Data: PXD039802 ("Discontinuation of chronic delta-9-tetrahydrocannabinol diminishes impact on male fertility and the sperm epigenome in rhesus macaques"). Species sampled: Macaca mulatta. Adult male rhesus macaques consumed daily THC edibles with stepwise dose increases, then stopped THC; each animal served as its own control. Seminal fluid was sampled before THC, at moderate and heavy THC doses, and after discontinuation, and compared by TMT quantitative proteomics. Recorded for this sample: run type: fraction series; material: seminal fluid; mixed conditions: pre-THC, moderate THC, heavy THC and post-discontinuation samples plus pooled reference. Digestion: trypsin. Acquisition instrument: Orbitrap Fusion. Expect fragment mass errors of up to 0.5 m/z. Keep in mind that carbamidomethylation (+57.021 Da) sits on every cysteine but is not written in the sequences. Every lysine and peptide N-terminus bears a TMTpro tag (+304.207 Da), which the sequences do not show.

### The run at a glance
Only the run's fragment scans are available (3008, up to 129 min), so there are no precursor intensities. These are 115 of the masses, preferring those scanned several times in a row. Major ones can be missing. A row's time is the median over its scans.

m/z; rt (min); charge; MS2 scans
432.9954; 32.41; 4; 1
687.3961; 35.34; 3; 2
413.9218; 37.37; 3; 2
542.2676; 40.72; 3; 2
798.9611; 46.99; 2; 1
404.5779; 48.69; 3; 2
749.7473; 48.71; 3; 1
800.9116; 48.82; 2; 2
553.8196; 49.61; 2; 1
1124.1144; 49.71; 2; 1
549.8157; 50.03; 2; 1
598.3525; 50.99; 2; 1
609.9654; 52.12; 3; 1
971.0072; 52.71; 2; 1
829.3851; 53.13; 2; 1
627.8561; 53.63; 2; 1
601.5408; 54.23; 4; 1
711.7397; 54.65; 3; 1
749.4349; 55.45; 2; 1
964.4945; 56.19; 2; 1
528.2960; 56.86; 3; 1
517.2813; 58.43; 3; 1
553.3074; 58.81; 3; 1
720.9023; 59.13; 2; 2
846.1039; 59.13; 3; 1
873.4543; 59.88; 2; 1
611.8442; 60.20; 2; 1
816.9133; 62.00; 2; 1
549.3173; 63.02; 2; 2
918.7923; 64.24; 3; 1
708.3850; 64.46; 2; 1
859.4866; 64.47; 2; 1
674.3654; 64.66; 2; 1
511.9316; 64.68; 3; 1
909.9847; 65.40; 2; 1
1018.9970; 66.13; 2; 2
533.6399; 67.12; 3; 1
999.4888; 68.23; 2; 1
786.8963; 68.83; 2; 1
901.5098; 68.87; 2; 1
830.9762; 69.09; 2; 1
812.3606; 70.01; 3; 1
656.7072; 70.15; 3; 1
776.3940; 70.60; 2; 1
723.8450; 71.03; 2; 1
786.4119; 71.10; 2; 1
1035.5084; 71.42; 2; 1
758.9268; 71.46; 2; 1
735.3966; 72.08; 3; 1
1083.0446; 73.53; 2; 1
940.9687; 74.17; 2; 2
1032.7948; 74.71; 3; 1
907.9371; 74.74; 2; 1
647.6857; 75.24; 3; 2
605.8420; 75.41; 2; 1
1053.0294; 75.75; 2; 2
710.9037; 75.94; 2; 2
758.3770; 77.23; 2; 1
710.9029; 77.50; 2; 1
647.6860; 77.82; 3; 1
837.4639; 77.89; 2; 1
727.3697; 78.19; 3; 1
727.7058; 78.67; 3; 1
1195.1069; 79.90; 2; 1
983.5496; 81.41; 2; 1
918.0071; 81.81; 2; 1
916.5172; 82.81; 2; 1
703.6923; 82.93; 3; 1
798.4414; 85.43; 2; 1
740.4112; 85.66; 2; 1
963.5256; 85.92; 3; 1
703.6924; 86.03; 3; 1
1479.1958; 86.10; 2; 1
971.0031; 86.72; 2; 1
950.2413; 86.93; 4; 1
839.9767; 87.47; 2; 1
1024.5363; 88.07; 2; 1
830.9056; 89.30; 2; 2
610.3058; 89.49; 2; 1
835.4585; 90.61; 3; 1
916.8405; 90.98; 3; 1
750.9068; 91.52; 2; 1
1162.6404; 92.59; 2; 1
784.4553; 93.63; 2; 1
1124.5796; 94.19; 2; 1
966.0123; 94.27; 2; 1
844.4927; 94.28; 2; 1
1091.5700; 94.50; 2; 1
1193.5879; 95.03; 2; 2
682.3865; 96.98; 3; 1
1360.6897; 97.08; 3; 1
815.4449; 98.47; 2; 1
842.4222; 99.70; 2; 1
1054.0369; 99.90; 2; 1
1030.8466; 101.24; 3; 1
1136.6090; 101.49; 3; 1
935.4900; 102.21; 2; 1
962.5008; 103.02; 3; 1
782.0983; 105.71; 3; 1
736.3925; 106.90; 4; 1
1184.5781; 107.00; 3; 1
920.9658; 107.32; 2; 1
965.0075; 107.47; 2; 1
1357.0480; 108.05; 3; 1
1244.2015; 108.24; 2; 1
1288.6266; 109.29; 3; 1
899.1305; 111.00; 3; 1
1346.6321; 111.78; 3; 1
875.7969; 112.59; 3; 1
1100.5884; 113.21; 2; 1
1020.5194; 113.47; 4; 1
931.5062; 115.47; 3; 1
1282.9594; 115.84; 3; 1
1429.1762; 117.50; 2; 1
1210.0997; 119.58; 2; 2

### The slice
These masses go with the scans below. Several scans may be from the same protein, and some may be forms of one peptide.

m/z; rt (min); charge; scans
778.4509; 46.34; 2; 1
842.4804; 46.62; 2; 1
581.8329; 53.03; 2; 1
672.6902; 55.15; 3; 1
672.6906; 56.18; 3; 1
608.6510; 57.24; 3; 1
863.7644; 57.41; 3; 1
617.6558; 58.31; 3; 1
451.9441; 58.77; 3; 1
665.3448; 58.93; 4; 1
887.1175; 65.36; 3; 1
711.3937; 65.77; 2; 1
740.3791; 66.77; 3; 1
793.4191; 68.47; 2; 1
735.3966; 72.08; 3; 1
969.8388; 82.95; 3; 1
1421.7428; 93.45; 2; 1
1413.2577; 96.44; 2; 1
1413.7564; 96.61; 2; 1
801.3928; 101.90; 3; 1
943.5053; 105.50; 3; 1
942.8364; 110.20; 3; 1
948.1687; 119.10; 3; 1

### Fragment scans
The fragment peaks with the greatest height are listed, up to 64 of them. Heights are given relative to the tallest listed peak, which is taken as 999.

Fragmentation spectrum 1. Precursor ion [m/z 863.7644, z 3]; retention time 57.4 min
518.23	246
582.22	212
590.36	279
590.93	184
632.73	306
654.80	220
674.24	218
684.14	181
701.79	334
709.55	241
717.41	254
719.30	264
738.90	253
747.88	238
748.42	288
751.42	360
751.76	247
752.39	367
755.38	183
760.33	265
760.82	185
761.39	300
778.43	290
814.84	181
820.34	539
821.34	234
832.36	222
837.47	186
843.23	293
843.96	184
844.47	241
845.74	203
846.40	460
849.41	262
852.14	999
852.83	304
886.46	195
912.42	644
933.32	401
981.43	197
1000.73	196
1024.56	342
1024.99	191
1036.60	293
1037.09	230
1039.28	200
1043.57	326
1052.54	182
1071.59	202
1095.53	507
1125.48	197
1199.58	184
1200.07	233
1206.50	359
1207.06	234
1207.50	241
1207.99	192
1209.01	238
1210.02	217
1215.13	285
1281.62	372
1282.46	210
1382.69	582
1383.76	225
Fragment matches:
- y4, 518.23
- y6 +SN, 719.30
- y7 +T, 820.34
- y9 +FQ, 1095.53
- y11 +GE, 1281.62
- y12 +T, 1382.69
- y13²⁺ +H, 760.33
- y15³⁺ +SH, 582.22
- b5, 846.40
- b6 +S, 933.32
- b9²⁺ +HHT, 654.80
- b11²⁺ +GE, 747.88
- b16²⁺, 1036.60
- b7-H2O, 1052.54
- b11-H2O²⁺, 738.90
- b18-H2O²⁺, 1125.48
- y11 iso1, 1282.46
- y12 iso1, 1383.76
Likeliest peptide: QENAVSHHTGEFQTSNPVFR
ID confidence: 0.99
Could also be: none
Source protein: Protein-glutamine gamma-glutamyltransferase 4 (TGM4, A0A5F8AHV0)

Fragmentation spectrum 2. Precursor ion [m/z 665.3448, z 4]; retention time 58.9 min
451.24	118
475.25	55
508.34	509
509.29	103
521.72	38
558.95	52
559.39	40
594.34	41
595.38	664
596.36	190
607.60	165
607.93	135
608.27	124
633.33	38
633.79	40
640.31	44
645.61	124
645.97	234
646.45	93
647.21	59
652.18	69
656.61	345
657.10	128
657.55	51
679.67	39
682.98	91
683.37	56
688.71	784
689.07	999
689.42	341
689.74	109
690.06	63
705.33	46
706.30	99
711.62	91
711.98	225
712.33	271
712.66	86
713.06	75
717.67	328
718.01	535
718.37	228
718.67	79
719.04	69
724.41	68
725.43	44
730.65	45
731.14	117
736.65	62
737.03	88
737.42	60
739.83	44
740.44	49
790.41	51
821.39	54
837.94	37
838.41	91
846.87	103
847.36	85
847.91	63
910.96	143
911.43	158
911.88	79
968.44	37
Fragment matches:
- y1 +K, 451.24
- y2 +G, 508.34
- y3 +S, 595.38
- y4 +E, 724.41
- y5 +N, 838.41
- b4, 705.33
- b10²⁺, 739.83
- b11²⁺ +T, 790.41
- b12²⁺ +L, 846.87
- b13²⁺ +Q, 911.43
- b13³⁺, 607.93
- b15³⁺ +NE, 689.07
- b16³⁺ +S, 718.01
- b17³⁺ +G, 737.03
- y2 iso1, 509.29
- y3 iso1, 596.36
Likeliest peptide: TPSDHHNWQATLQNESGK
ID confidence: 0.99
Could also be: none
Source protein: Protein-glutamine gamma-glutamyltransferase 4 (TGM4, A0A5F8AHV0)

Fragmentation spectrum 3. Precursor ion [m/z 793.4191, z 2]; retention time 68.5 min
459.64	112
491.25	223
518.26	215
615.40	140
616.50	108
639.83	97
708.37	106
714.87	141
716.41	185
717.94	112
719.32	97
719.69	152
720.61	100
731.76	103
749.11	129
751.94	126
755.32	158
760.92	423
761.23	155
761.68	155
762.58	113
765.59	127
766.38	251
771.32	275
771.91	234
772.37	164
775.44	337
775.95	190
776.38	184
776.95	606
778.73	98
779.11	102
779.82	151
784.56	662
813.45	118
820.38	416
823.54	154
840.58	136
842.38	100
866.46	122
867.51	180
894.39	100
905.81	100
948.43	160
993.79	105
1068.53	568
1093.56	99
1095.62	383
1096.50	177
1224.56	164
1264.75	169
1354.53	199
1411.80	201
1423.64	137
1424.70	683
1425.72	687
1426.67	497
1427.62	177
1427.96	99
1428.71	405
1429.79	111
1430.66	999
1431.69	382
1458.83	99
Compared with scan 1, the neutral mass is about 1003.45 Da lighter. Recurring here: scan 1's y4, y6, y7 and y9.
Fragment matches:
- y4, 518.26
- y6 +SN, 719.32
- y7 +T, 820.38
- y8 +Q, 948.43
- y9 +F, 1095.62
- y10 +E, 1224.56
- b2 +GE, 491.25
- b4 +FQ, 766.38
- b5 +T, 867.51
- b7 +SN, 1068.53
- b9 +PV, 1264.75
- b10 +F, 1411.80
- parent-H2O²⁺, 784.56
- y9 iso1, 1096.50
Likeliest peptide: GEFQTSNPVFR
ID confidence: 0.99
Could also be: none
Source protein: Protein-glutamine gamma-glutamyltransferase 4 (TGM4, A0A5F8AHV0)

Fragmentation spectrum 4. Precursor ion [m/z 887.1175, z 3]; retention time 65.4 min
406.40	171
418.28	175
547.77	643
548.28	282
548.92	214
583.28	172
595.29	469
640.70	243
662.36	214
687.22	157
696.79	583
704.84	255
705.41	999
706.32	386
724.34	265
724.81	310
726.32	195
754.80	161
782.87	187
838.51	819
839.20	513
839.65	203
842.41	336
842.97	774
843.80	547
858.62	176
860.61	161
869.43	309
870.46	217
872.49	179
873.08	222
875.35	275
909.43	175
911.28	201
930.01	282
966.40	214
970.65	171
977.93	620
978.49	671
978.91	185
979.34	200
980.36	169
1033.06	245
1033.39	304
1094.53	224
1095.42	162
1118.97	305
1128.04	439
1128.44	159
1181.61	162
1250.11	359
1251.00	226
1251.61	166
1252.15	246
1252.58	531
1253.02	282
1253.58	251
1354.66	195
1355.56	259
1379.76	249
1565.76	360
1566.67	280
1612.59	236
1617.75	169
Relative to scan 2, the neutral mass is about 0.98 Da heavier. The peaks in common include scan 2's b4, b13²⁺, y3, y4 and y5.
Fragment matches:
- y3 +SGK, 595.29
- y4 +E, 724.34
- y5 +N, 838.51
- y6 +Q, 966.40
- y9 +ATL, 1251.61
- y10 +Q, 1379.76
- y11 +W, 1565.76
- y13²⁺ +HN(+0.98), 909.43
- y14²⁺ +H, 978.49
- y17²⁺ +PSD, 1128.04
- b1 +T, 406.40
- b4 +PSD, 705.41
- b5 +H, 842.41
- b7 +HN(+0.98), 1094.53
- b7²⁺, 547.77
- b9²⁺ +WQ, 704.84
- b13²⁺, 911.28
- b15²⁺ +NE, 1033.39
- b4 iso1, 706.32
- b7 iso1, 1095.42
- y11 iso1, 1566.67
Likeliest peptide: TPSDHHN(+0.98)WQATLQNESGK
ID confidence: 0.95
Could also be: none
Source protein: Protein-glutamine gamma-glutamyltransferase 4 (TGM4, A0A5F8AHV0)

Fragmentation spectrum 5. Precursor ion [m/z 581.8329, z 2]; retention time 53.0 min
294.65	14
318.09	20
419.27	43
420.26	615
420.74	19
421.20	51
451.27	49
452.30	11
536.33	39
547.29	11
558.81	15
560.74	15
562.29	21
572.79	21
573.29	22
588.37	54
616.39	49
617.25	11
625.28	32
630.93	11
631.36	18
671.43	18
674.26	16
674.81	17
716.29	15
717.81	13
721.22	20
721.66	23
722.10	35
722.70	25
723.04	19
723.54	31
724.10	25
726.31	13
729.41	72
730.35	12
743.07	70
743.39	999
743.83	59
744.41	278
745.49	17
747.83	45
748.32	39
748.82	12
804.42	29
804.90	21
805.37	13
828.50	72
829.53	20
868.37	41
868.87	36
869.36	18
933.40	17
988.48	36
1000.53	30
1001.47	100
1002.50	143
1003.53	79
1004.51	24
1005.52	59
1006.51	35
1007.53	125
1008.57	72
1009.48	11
Fragment matches:
- y6, 743.39
- b1 +D, 420.26
- b3 +PV, 616.39
- b4 +L, 729.41
- b5 +V, 828.50
- b6 +C, 988.48
- y2-NH3, 318.09
- a3, 588.37
- parent-H2O²⁺, 572.79
- b3 iso1, 617.25
- b4 iso1, 730.35
- b5 iso1, 829.53
Likeliest peptide: DPVLVCR
ID confidence: 0.95
Could also be: none
Source protein: Protein-glutamine gamma-glutamyltransferase 4 (TGM4, A0A5F8AHV0)

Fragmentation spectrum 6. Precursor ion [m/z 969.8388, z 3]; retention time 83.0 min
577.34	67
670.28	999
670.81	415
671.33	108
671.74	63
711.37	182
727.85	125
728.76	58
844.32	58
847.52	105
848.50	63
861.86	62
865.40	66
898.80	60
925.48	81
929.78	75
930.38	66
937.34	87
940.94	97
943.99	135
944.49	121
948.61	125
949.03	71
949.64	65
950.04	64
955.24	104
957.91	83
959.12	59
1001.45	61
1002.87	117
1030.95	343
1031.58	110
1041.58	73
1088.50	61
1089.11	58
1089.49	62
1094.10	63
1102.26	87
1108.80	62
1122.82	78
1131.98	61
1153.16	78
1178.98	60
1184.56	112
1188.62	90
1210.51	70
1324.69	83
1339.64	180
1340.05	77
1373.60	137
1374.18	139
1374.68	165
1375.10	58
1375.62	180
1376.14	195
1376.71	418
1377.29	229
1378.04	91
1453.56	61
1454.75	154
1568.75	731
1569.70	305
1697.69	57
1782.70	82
Fragment matches:
- y7²⁺, 577.34
- y9 +GE, 1339.64
- y9²⁺, 670.28
- y10 +N(+0.98), 1454.75
- y15²⁺, 1030.95
- y16²⁺ +D, 1088.50
- y18²⁺ +TV, 1188.62
- b5, 847.52
- b6 +T, 948.61
- b9 +YVN, 1324.69
- b11 +EN(+0.98), 1568.75
- b14²⁺ +GEK, 1094.10
- y10²⁺ or b10²⁺, 727.85
- b5 iso1, 848.50
- b11 iso1, 1569.70
Likeliest peptide: NLTVDTYVNEN(+0.98)GEKITNMSR
ID confidence: 0.99
Could also be: none
Source protein: Protein-glutamine gamma-glutamyltransferase 4 (TGM4, A0A5F8AHV0)

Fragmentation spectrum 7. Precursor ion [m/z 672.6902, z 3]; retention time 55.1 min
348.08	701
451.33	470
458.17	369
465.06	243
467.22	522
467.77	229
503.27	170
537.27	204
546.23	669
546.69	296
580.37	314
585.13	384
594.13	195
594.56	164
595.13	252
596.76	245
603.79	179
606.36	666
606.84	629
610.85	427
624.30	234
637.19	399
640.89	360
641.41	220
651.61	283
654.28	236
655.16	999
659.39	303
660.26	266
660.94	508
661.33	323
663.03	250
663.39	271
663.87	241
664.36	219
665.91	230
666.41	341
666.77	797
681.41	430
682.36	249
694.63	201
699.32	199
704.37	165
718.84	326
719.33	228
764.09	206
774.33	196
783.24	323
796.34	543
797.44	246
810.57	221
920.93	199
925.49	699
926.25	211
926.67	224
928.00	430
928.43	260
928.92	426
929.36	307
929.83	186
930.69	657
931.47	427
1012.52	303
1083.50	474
Fragment matches:
- y1 +K, 451.33
- y2 +E, 580.37
- y3 +T, 681.41
- y4 +D, 796.34
- y7²⁺ +SAH, 546.23
- y8²⁺ +D, 603.79
- b4, 663.39
- b5 +F, 810.57
- b6 +D, 925.49
- b7 +S, 1012.52
- b8 +A, 1083.50
- b9²⁺ +H, 610.85
- b11²⁺ +DT, 718.84
- b12²⁺ +E, 783.24
- b12-H2O²⁺, 774.33
- y6²⁺ or y11-H2O³⁺, 503.27
- parent-H2O³⁺, 666.77
- y3 iso1, 682.36
- y4 iso1, 797.44
Likeliest peptide: SVTAFDSAHDTEK
ID confidence: 0.99
Could also be: none
Source protein: Protein-glutamine gamma-glutamyltransferase 4 (TGM4, A0A5F8AHV0)

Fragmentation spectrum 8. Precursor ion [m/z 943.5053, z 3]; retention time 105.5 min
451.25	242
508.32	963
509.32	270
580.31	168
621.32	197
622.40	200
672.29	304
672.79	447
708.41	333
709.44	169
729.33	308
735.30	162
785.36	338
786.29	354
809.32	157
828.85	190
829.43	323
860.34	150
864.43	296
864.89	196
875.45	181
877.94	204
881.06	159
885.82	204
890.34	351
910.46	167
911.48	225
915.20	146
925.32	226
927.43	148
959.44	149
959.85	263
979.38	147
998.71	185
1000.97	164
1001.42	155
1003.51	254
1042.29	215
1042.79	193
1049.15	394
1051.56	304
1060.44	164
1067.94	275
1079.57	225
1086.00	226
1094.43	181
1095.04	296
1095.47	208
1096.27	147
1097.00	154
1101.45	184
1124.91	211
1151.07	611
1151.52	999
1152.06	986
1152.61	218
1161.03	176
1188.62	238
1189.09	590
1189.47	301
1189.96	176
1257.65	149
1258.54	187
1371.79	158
Fragment matches:
- y1 +K, 451.25
- y2 +G, 508.32
- y3 +I, 621.32
- y4 +S, 708.41
- y5 +T, 809.32
- y6 +T, 910.46
- y9 +SME, 1257.65
- y11²⁺ +VI, 735.30
- y13²⁺ +LH, 860.34
- y14²⁺ +E, 925.32
- y19²⁺, 1188.62
- b6, 979.38
- b10²⁺, 729.33
- b11²⁺ +I, 786.29
- b12²⁺ +S, 829.43
- b14²⁺ +ME, 959.85
- b16²⁺ +TT, 1060.44
- b18²⁺ +SI, 1161.03
- b19²⁺ +G, 1189.47
- b15-H2O²⁺, 1000.97
- b16-H2O²⁺, 1051.56
- b17-H2O²⁺, 1095.04
- b18-H2O²⁺, 1151.52
- y2 iso1, 509.32
- y4 iso1, 709.44
Likeliest peptide: M(+15.99)VNGQEELHVISMETTSIGK isolated at M+1
ID confidence: 0.99
Could also be: none
Source protein: a variant or close relative of Protein-glutamine gamma-glutamyltransferase 4 (TGM4, A0A5F8AHV0)

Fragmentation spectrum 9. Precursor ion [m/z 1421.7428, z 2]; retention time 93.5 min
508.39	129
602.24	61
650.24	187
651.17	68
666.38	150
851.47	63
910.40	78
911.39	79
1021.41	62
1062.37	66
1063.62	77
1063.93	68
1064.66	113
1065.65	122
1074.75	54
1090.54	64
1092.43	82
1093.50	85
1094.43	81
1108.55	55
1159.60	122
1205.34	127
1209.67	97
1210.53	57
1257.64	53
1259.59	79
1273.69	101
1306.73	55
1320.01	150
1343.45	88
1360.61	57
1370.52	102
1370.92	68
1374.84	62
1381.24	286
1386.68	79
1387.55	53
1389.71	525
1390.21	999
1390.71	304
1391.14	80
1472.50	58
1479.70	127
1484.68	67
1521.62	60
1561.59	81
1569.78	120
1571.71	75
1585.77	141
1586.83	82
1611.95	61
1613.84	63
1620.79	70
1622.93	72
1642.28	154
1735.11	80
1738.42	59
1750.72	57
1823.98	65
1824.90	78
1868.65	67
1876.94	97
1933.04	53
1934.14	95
Fragment matches:
- y2 +GK, 508.39
- y6, 910.40
- y9 +SME, 1257.64
- y10 +I, 1370.52
- y12 +HI, 1620.79
- b3 +M(+15.99)VN(+0.98), 666.38
- b5 +GQ, 851.47
- b11, 1585.77
- b14 +SME, 1933.04
- b7-NH3, 1092.43
- b8-NH3, 1205.34
- b11 iso1, 1586.83
Likeliest peptide: M(+15.99)VN(+0.98)GQEELHIISMETTSIGK
ID confidence: 0.45
Could also be: MVN(+0.98)GQEELHIISM(+15.99)ETTSIGK (0.15)
Source protein: Protein-glutamine gamma-glutamyltransferase 4 (TGM4, A0A5F8AHV0), if the peptide is right

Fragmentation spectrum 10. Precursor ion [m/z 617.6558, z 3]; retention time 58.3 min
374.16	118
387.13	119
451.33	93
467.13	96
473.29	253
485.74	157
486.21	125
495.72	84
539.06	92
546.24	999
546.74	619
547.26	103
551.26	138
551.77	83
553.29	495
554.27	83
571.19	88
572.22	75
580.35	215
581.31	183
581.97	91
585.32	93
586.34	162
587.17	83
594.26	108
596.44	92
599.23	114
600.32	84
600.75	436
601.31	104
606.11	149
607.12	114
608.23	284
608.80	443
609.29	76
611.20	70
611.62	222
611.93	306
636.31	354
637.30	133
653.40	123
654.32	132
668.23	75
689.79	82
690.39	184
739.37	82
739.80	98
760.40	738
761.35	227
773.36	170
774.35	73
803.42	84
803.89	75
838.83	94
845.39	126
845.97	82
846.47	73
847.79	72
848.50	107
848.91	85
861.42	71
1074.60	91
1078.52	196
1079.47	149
Fragment matches:
- y4, 374.16
- y5 +V, 473.29
- y6 +Y, 636.31
- y7 +H, 773.36
- y7²⁺, 387.13
- y8²⁺ +C, 467.13
- y9²⁺ +G, 495.72
- y10²⁺ +T, 546.24
- b4, 760.40
- b5 +T, 861.42
- b7 +GC, 1078.52
- b8²⁺ +H, 608.80
- b9²⁺ +Y, 689.79
- b10²⁺ +V, 739.80
- b12²⁺ +GA, 803.42
- b13²⁺ +A, 838.83
- parent-H2O³⁺, 611.93
- y6 iso1, 637.30
- b4 iso1, 761.35
- y7 iso1, 774.35
- b7 iso1, 1079.47
Likeliest peptide: ILNDTGCHYVGAAR
ID confidence: 0.99
Could also be: none
Source protein: Protein-glutamine gamma-glutamyltransferase 4 (TGM4, A0A5F8AHV0)

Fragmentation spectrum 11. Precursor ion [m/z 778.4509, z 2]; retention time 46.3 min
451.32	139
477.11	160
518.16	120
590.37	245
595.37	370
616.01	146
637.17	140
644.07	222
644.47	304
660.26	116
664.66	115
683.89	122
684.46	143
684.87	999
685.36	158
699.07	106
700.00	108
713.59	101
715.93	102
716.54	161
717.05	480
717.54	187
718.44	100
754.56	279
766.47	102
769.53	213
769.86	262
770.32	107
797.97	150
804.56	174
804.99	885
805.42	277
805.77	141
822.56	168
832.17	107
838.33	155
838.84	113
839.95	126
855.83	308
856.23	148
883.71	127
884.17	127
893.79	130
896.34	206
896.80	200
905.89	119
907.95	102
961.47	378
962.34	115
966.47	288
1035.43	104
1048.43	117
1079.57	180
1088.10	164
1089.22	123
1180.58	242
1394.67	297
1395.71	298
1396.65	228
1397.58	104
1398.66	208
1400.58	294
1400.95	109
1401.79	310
Relative to scan 2, this peptide measures about 1102.46 Da lighter. The peaks in common include that scan's y1, y3 and y5.
Fragment matches:
- y1 +K, 451.32
- y3 +SG, 595.37
- y5 +NE, 838.33
- y6 +Q, 966.47
- y7 +L, 1079.57
- y8 +T, 1180.58
- b3 +ATL, 590.37
- b6 +QNE, 961.47
- b7 +S, 1048.43
- parent-H2O²⁺, 769.53
- b6 iso1, 962.34
Likeliest peptide: ATLQNESGK
ID confidence: 0.99
Could also be: none
Source protein: Protein-glutamine gamma-glutamyltransferase 4 (TGM4, A0A5F8AHV0)

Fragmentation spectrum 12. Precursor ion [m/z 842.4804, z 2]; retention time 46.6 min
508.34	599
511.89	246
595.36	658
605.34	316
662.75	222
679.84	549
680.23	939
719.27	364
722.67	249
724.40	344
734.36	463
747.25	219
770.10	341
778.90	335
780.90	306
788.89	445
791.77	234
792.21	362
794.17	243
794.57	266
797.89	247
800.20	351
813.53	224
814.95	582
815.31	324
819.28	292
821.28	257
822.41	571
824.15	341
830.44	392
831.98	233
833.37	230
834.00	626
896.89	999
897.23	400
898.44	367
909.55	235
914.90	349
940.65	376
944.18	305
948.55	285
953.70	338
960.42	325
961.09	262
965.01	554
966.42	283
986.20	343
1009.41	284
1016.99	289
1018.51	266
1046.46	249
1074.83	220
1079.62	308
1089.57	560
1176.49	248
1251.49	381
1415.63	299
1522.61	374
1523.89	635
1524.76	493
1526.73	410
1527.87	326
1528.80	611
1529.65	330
Relative to scan 11, this peptide measures about 128.06 Da heavier. The peaks in common include scan 11's y3, y6 and y7. Moved by the same mass: that scan's b6 to 1089.57 (b7 here), b7 to 1176.49 (b8 here).
Fragment matches:
- y2 +GK, 508.34
- y3 +S, 595.36
- y4 +E, 724.40
- y6 +QN, 966.42
- y7 +L, 1079.62
- y9 +AT, 1251.49
- b3 +QAT, 605.34
- b6 +LQN, 960.42
- b7 +E, 1089.57
- b8 +S, 1176.49
- y6-H2O, 948.55
- parent-H2O²⁺, 833.37
Likeliest peptide: QATLQNESGK
ID confidence: 0.99
Could also be: none
Source protein: Protein-glutamine gamma-glutamyltransferase 4 (TGM4, A0A5F8AHV0)

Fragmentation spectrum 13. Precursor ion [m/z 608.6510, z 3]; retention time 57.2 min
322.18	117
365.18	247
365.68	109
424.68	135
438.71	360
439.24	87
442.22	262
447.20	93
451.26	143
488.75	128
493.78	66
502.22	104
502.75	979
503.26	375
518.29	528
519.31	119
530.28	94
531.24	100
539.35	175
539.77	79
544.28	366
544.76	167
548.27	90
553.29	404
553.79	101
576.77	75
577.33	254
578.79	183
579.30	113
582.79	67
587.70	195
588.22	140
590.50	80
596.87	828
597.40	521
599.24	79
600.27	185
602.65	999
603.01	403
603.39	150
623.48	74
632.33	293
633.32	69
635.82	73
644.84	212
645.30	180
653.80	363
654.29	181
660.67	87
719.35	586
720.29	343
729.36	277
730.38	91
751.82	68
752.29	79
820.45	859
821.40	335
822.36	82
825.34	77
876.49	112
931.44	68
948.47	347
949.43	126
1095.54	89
Against scan 3, the neutral mass is about 238.11 Da heavier. Recurring here: that scan's y4, y6, y7, y8 and y9. Moved by the same mass: scan 3's b2 to 729.36 (b4 here).
Fragment matches:
- y2 +FR, 322.18
- y4 +PV, 518.29
- y5 +N, 632.33
- y6 +S, 719.35
- y7 +T, 820.45
- y8 +Q, 948.47
- y9 +F, 1095.54
- y9²⁺, 548.27
- b1 +H, 442.22
- b3 +TG, 600.27
- b4 +E, 729.36
- b4²⁺, 365.18
- b5 +F, 876.49
- b5²⁺, 438.71
- b6²⁺ +Q, 502.75
- b7²⁺ +T, 553.29
- b8²⁺ +S, 596.87
- b9²⁺ +N, 653.80
- b11²⁺ +PV, 751.82
- b12²⁺ +F, 825.34
- y8-NH3, 931.44
- b6-H2O²⁺, 493.78
- b7-H2O²⁺, 544.28
- b9-H2O²⁺, 644.84
- parent-H2O³⁺, 602.65
- y4 iso1, 519.31
- y5 iso1, 633.32
- y6 iso1, 720.29
- b4 iso1, 730.38
- y7 iso1, 821.40
- y8 iso1, 949.43
Likeliest peptide: HTGEFQTSNPVFR
ID confidence: 0.99
Could also be: none
Source protein: Protein-glutamine gamma-glutamyltransferase 4 (TGM4, A0A5F8AHV0)

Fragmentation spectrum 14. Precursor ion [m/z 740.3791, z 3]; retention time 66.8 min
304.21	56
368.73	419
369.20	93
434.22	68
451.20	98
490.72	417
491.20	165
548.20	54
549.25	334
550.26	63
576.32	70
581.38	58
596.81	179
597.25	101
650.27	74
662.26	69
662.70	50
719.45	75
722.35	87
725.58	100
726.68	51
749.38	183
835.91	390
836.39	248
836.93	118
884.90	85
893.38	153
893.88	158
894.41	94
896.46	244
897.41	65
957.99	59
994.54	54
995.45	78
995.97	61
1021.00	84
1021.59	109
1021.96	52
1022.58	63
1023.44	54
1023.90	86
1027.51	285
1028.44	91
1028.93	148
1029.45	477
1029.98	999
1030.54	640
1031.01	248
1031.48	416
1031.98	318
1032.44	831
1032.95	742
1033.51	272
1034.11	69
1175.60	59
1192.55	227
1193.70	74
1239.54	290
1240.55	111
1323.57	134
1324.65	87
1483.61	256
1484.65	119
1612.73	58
Fragment matches:
- y1 +K, 451.20
- y2²⁺ +R, 304.21
- y3²⁺ +E, 368.73
- y5²⁺ +ED, 490.72
- y6²⁺ +D, 548.20
- y7 +P, 1192.55
- y7²⁺, 596.81
- y8 +M, 1323.57
- y8²⁺, 662.26
- y11²⁺ +TVF, 835.91
- y12²⁺ +D, 893.88
- b2 +ED, 549.25
- b3 +T, 650.27
- b4 +V, 749.38
- b5 +F, 896.46
- b6 +M, 1027.51
- b8 +PD, 1239.54
- b10 +ED, 1483.61
- b11 +E, 1612.73
- y3-NH3, 719.45
- y7-NH3, 1175.60
- b2 iso1, 550.26
- b5 iso1, 897.41
- b6 iso1, 1028.44
- y7 iso1, 1193.70
- b8 iso1, 1240.55
- y8 iso1, 1324.65
- b10 iso1, 1484.65
Likeliest peptide: EDTVFMPDEDERK
ID confidence: 0.99
Could also be: none
Source protein: Protein-glutamine gamma-glutamyltransferase 4 (TGM4, A0A5F8AHV0)

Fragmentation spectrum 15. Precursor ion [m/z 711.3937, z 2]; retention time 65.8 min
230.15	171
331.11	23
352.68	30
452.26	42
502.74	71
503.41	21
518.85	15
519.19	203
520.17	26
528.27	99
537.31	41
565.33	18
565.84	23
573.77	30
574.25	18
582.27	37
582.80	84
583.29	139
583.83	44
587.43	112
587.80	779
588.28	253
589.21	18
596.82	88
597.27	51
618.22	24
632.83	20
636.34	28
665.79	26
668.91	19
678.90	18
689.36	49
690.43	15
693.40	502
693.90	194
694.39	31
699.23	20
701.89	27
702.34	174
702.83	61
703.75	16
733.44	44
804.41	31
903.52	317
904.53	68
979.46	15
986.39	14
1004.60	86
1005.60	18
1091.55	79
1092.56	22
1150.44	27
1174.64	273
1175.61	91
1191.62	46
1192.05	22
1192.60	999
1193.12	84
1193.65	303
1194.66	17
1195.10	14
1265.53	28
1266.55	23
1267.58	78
Fragment matches:
- y2 +PN, 230.15
- y3 +T, 331.11
- y5 +TS, 519.19
- y6 +V, 618.22
- y7 +A, 689.36
- b4, 733.44
- b5 +A, 804.41
- b6 +V, 903.52
- b7 +T, 1004.60
- b8 +S, 1091.55
- b9 +T, 1192.60
- b9-H2O, 1174.64
- parent-H2O²⁺, 702.34
- y5 iso1, 520.17
- y7 iso1, 690.43
- b6 iso1, 904.53
- b7 iso1, 1005.60
- b8 iso1, 1092.56
- b9-H2O iso1, 1175.61
Likeliest peptide: EVTVAVTSTPN
ID confidence: 0.99
Could also be: none
Source protein: Protein-glutamine gamma-glutamyltransferase 4 (TGM4, A0A5F8AHV0)

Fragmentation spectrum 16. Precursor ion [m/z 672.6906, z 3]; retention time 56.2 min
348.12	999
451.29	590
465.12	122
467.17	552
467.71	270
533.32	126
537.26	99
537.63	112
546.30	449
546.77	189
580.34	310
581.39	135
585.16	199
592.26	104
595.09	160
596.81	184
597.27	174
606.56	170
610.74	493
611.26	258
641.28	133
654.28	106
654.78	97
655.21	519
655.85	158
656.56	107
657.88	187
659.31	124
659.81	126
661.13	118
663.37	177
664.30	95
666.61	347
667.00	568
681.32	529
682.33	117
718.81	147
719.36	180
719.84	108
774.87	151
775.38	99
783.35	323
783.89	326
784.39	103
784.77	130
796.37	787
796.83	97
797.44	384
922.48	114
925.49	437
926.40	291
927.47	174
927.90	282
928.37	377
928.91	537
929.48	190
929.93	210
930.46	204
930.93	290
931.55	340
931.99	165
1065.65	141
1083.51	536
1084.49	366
The same precursor as scan 7. Shared peaks include scan 7's b9²⁺, b11²⁺, b12²⁺, y1, y2, y3, y4 and y7²⁺.
Fragment matches:
- y1 +K, 451.29
- y2 +E, 580.34
- y3 +T, 681.32
- y4 +D, 796.37
- y7²⁺ +SAH, 546.30
- b3 +SVT, 592.26
- b4 +A, 663.37
- b6 +FD, 925.49
- b8 +SA, 1083.51
- b9²⁺ +H, 610.74
- b11²⁺ +DT, 718.81
- b12²⁺ +E, 783.35
- b8-H2O²⁺, 533.32
- b10-H2O²⁺, 659.31
- parent-H2O³⁺, 667.00
- y2 iso1, 581.39
- y3 iso1, 682.33
- b6 iso1, 926.40
- b8 iso1, 1084.49
Likeliest peptide: SVTAFDSAHDTEK
ID confidence: 0.99
Could also be: none
Source protein: Protein-glutamine gamma-glutamyltransferase 4 (TGM4, A0A5F8AHV0)

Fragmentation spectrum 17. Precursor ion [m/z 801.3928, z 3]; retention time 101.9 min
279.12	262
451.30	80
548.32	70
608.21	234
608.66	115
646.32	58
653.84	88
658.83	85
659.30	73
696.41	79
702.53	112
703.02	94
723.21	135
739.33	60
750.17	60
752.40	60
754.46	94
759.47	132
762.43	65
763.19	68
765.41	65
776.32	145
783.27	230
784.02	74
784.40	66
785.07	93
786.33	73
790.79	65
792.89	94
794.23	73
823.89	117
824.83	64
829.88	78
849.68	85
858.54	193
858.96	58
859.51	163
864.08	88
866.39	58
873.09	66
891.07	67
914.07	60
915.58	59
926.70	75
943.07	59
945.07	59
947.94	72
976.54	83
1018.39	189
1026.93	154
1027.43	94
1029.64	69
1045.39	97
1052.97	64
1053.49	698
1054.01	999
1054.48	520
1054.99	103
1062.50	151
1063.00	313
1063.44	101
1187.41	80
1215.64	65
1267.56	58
Fragment matches:
- y2 +PY, 279.12
- y4 +TA, 451.30
- y11, 1187.41
- b4, 646.32
- b5 +L, 759.47
- b6 +V, 858.54
- b7 +G, 915.58
- b8 +N, 1029.64
- b9 +W, 1215.64
- b10²⁺ +T, 658.83
- b16²⁺, 976.54
- b17²⁺ +T, 1026.93
- b18²⁺ +A, 1063.00
- b18-H2O²⁺, 1054.01
Likeliest peptide: GQGVLVGNWTGDYQDGTAPY
ID confidence: 0.90
Could also be: none
Source protein: Protein-glutamine gamma-glutamyltransferase 4 (TGM4, A0A5F8AHV0)

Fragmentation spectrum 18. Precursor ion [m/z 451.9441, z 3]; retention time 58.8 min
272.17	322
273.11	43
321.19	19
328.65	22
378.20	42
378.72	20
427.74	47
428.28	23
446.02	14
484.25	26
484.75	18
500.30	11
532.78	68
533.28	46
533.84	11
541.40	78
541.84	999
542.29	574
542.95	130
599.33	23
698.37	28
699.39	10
Fragment matches:
- y2 +PR, 272.17
- y4 +LD, 500.30
- y5 +V, 599.33
- y6 +V, 698.37
- b3²⁺ +HTL, 328.65
- b4²⁺ +V, 378.20
- b5²⁺ +V, 427.74
- b6²⁺ +L, 484.25
- b7²⁺ +D, 541.84
- b7-H2O²⁺, 532.78
- y6 iso1, 699.39
Likeliest peptide: HTLVVLDPR
ID confidence: 0.99
Could also be: none
Source protein: Protein-glutamine gamma-glutamyltransferase 4 (TGM4, A0A5F8AHV0)

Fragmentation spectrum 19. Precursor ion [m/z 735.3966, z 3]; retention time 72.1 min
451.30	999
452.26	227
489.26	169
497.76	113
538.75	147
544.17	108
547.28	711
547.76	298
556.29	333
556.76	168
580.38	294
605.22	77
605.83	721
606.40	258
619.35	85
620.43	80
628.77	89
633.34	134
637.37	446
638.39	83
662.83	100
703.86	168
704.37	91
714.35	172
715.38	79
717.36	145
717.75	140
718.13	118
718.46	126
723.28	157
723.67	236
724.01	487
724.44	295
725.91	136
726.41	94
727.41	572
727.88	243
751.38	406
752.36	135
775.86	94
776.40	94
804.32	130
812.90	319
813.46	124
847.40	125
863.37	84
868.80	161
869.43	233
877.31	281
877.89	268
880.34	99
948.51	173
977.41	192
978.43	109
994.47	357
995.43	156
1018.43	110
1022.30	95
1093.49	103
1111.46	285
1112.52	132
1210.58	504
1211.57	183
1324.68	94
Relative to scan 6, this peptide measures about 703.33 Da lighter. Recurring here: that scan's b5, b6 and b9. Shifted by that mass: that scan's y10 to 751.38 (y4 here).
Fragment matches:
- y1 +K, 451.30
- y2 +E, 580.38
- y3 +G, 637.37
- y4 +N, 751.38
- y5 +E, 880.34
- y6 +N, 994.47
- y6²⁺, 497.76
- y7 +V, 1093.49
- y7²⁺, 547.28
- y8²⁺ +Y, 628.77
- b3 +NLT, 633.34
- b5 +VD, 847.40
- b6 +T, 948.51
- b7²⁺ +Y, 556.29
- b8 +V, 1210.58
- b8²⁺, 605.83
- b9 +N, 1324.68
- b9²⁺, 662.83
- b10²⁺ +E, 727.41
- b12²⁺ +NG, 812.90
- b13²⁺ +E, 877.31
- y3-H2O, 619.35
- y5-NH3, 863.37
- a3, 605.22
- y1 iso1, 452.26
- y3 iso1, 638.39
- y4 iso1, 752.36
- y6 iso1, 995.43
- b8 iso1, 1211.57
Likeliest peptide: NLTVDTYVNENGEK
ID confidence: 0.99
Could also be: none
Source protein: Protein-glutamine gamma-glutamyltransferase 4 (TGM4, A0A5F8AHV0)

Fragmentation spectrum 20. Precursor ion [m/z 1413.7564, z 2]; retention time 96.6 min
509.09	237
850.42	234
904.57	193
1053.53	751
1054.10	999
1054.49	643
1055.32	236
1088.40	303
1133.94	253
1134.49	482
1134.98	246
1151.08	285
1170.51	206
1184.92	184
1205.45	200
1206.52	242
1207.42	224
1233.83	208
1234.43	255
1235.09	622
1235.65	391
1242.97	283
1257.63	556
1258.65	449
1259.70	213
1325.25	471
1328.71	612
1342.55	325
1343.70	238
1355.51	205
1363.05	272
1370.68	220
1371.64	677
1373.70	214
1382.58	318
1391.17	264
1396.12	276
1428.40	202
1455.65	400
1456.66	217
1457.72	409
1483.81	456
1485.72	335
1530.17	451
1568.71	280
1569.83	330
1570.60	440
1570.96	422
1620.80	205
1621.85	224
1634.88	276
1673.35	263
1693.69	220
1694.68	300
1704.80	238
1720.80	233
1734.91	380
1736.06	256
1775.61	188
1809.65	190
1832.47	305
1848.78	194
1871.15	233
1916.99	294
Fragment matches:
- y8, 1170.51
- y9 +S, 1257.63
- y10 +I, 1370.68
- y11 +I, 1483.81
- y12 +H, 1620.80
- b8, 1205.45
- b9 +H, 1342.55
- b10 +I, 1455.65
- b11 +I, 1568.71
- y9 iso1, 1258.65
- b9 iso1, 1343.70
- b10 iso1, 1456.66
- b11 iso1, 1569.83
- y12 iso1, 1621.85
Likeliest peptide: MVNGQEELHIISMETTSIGK isolated at M+1
ID confidence: 0.50
Could also be: MVN(+0.98)GQEELHIISMETTSIGK (0.10)
Source protein: Protein-glutamine gamma-glutamyltransferase 4 (TGM4, A0A5F8AHV0), if the peptide is right

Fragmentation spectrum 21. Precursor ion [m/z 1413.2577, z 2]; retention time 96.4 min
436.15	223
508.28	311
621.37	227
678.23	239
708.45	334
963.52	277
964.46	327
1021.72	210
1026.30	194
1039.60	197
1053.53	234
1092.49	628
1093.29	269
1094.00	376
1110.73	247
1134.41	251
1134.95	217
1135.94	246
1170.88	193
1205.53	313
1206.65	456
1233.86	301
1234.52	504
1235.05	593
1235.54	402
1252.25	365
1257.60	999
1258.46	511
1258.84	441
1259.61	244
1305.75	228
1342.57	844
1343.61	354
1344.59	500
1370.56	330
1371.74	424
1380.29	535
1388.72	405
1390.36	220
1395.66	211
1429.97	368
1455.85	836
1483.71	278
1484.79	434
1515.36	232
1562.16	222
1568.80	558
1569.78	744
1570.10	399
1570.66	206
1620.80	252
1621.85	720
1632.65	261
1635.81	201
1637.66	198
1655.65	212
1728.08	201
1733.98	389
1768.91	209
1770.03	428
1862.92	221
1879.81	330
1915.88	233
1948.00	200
Fragment matches:
- y2 +GK, 508.28
- y4 +SI, 708.45
- y7 +ETT, 1039.60
- y9 +SM, 1257.60
- y10 +I, 1370.56
- y11 +I, 1483.71
- y12 +H, 1620.80
- y13 +L, 1733.98
- y14 +E, 1862.92
- b1 +M, 436.15
- b6, 963.52
- b7 +E, 1092.49
- b8 +L, 1205.53
- b9 +H, 1342.57
- b10 +I, 1455.85
- b11 +I, 1568.80
- b14 +SME, 1915.88
- b13-H2O, 1768.91
- y3 or a3, 621.37
- y9 iso1, 1258.46
- b9 iso1, 1343.61
Likeliest peptide: MVNGQEELHIISMETTSIGK
ID confidence: 0.99
Could also be: none
Source protein: Protein-glutamine gamma-glutamyltransferase 4 (TGM4, A0A5F8AHV0)

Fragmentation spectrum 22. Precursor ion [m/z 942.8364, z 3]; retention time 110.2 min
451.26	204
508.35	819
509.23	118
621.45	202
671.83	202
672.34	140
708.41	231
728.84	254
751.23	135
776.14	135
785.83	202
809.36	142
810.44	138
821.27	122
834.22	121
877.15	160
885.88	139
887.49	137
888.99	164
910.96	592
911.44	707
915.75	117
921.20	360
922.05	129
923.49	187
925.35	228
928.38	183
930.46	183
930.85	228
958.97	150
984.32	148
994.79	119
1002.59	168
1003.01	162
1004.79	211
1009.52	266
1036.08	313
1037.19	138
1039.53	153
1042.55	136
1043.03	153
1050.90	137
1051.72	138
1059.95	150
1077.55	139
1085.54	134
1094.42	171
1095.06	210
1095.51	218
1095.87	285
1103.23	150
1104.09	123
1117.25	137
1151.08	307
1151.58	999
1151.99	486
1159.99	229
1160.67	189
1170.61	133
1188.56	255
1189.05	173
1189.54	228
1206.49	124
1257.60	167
Against scan 21, this peptide measures about 0.99 Da heavier. Recurring here: scan 21's y2, y4, y7 and y9.
Fragment matches:
- y1 +K, 451.26
- y2 +G, 508.35
- y3 +I, 621.45
- y4 +S, 708.41
- y5 +T, 809.36
- y7 +ET, 1039.53
- y8 +M, 1170.61
- y9 +S, 1257.60
- b8, 1206.49
- b9²⁺ +H, 672.34
- b10²⁺ +I, 728.84
- b14²⁺, 958.97
- b15²⁺ +T, 1009.52
- b16²⁺ +T, 1059.95
- b18²⁺ +SI, 1159.99
- b18-H2O²⁺, 1151.08
- b19²⁺ or b8-H2O, 1188.56
- y2 iso1, 509.23
Likeliest peptide: MVN(+0.98)GQEELHIISMETTSIGK
ID confidence: 0.75
Could also be: MVNGQ(+0.98)EELHIISMETTSIGK (0.05)
Source protein: Protein-glutamine gamma-glutamyltransferase 4 (TGM4, A0A5F8AHV0), if the peptide is right

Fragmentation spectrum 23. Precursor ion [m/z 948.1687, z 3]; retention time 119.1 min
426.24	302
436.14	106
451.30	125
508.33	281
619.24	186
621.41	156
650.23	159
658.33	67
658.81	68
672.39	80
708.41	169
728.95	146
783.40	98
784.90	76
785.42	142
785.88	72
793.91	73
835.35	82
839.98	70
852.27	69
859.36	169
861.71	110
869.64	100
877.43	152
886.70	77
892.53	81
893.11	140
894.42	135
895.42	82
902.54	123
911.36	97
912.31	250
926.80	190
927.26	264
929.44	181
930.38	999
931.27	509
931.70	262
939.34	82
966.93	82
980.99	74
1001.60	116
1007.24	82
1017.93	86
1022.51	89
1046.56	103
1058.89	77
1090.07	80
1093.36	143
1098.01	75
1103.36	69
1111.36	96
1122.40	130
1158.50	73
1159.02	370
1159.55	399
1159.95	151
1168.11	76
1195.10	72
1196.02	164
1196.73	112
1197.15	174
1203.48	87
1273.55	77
Relative to scan 21, the neutral mass is about 16.98 Da heavier. Shared peaks include scan 21's b1, y2 and y4.
Fragment matches:
- y1 +K, 451.30
- y2 +G, 508.33
- y3 +I, 621.41
- y4 +S, 708.41
- y9, 1273.55
- b1 +M, 436.14
- b3 +VN(+0.98), 650.23
- b5 +GQ, 835.35
- b7 +EE, 1093.36
- b9²⁺ +LH, 672.39
- b10²⁺ +I, 728.95
- b11²⁺ +I, 785.42
- b13²⁺ +SM(+15.99), 902.54
- b14²⁺ +E, 966.93
- b15²⁺ +T, 1017.93
- b17²⁺ +TS, 1111.36
- b18²⁺ +I, 1168.11
- b19²⁺ +G, 1196.73
- y6-H2O, 892.53
- y7-NH3, 1022.51
- y19-H2O²⁺, 1195.10
- b16-H2O²⁺, 1058.89
- b18-H2O²⁺, 1159.02
Likeliest peptide: MVN(+0.98)GQEELHIISM(+15.99)ETTSIGK
ID confidence: 0.95
Could also be: none
Source protein: Protein-glutamine gamma-glutamyltransferase 4 (TGM4, A0A5F8AHV0)

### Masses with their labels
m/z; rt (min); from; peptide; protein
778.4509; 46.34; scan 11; ATLQNESGK; TGM4
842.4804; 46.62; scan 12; QATLQNESGK; TGM4
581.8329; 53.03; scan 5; DPVLVCR; TGM4
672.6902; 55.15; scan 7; SVTAFDSAHDTEK; TGM4
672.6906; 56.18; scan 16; SVTAFDSAHDTEK; TGM4
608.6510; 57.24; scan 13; HTGEFQTSNPVFR; TGM4
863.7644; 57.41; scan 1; QENAVSHHTGEFQTSNPVFR; TGM4
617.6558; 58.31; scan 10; ILNDTGCHYVGAAR; TGM4
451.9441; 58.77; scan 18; HTLVVLDPR; TGM4
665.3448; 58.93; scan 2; TPSDHHNWQATLQNESGK; TGM4
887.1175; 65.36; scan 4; TPSDHHN(+0.98)WQATLQNESGK; TGM4
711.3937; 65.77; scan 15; EVTVAVTSTPN; TGM4
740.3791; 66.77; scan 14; EDTVFMPDEDERK; TGM4
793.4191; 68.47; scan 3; GEFQTSNPVFR; TGM4
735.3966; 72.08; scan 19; NLTVDTYVNENGEK; TGM4
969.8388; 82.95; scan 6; NLTVDTYVNEN(+0.98)GEKITNMSR; TGM4
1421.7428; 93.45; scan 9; M(+15.99)VN(+0.98)GQEELHIISMETTSIGK (only a guess); TGM4, if the peptide is right
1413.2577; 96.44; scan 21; MVNGQEELHIISMETTSIGK; TGM4
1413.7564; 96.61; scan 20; MVNGQEELHIISMETTSIGK isolated at M+1 (uncertain); TGM4, if the peptide is right
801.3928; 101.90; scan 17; GQGVLVGNWTGDYQDGTAPY; TGM4
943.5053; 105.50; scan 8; M(+15.99)VNGQEELHVISMETTSIGK isolated at M+1; a variant or close relative of TGM4
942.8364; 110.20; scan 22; MVN(+0.98)GQEELHIISMETTSIGK (uncertain); TGM4, if the peptide is right
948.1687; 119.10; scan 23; MVN(+0.98)GQEELHIISM(+15.99)ETTSIGK; TGM4

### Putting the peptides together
- Scans 1, 2, 3, 4, 5, 6, 7, 8, 10, 11, 12, 13, 14, 15, 16, 17, 18, 19, 21 and 23: 17 peptides of Protein-glutamine gamma-glutamyltransferase 4 (TGM4, A0A5F8AHV0) or of its close relatives. Scans 9, 20 and 22 may belong here too.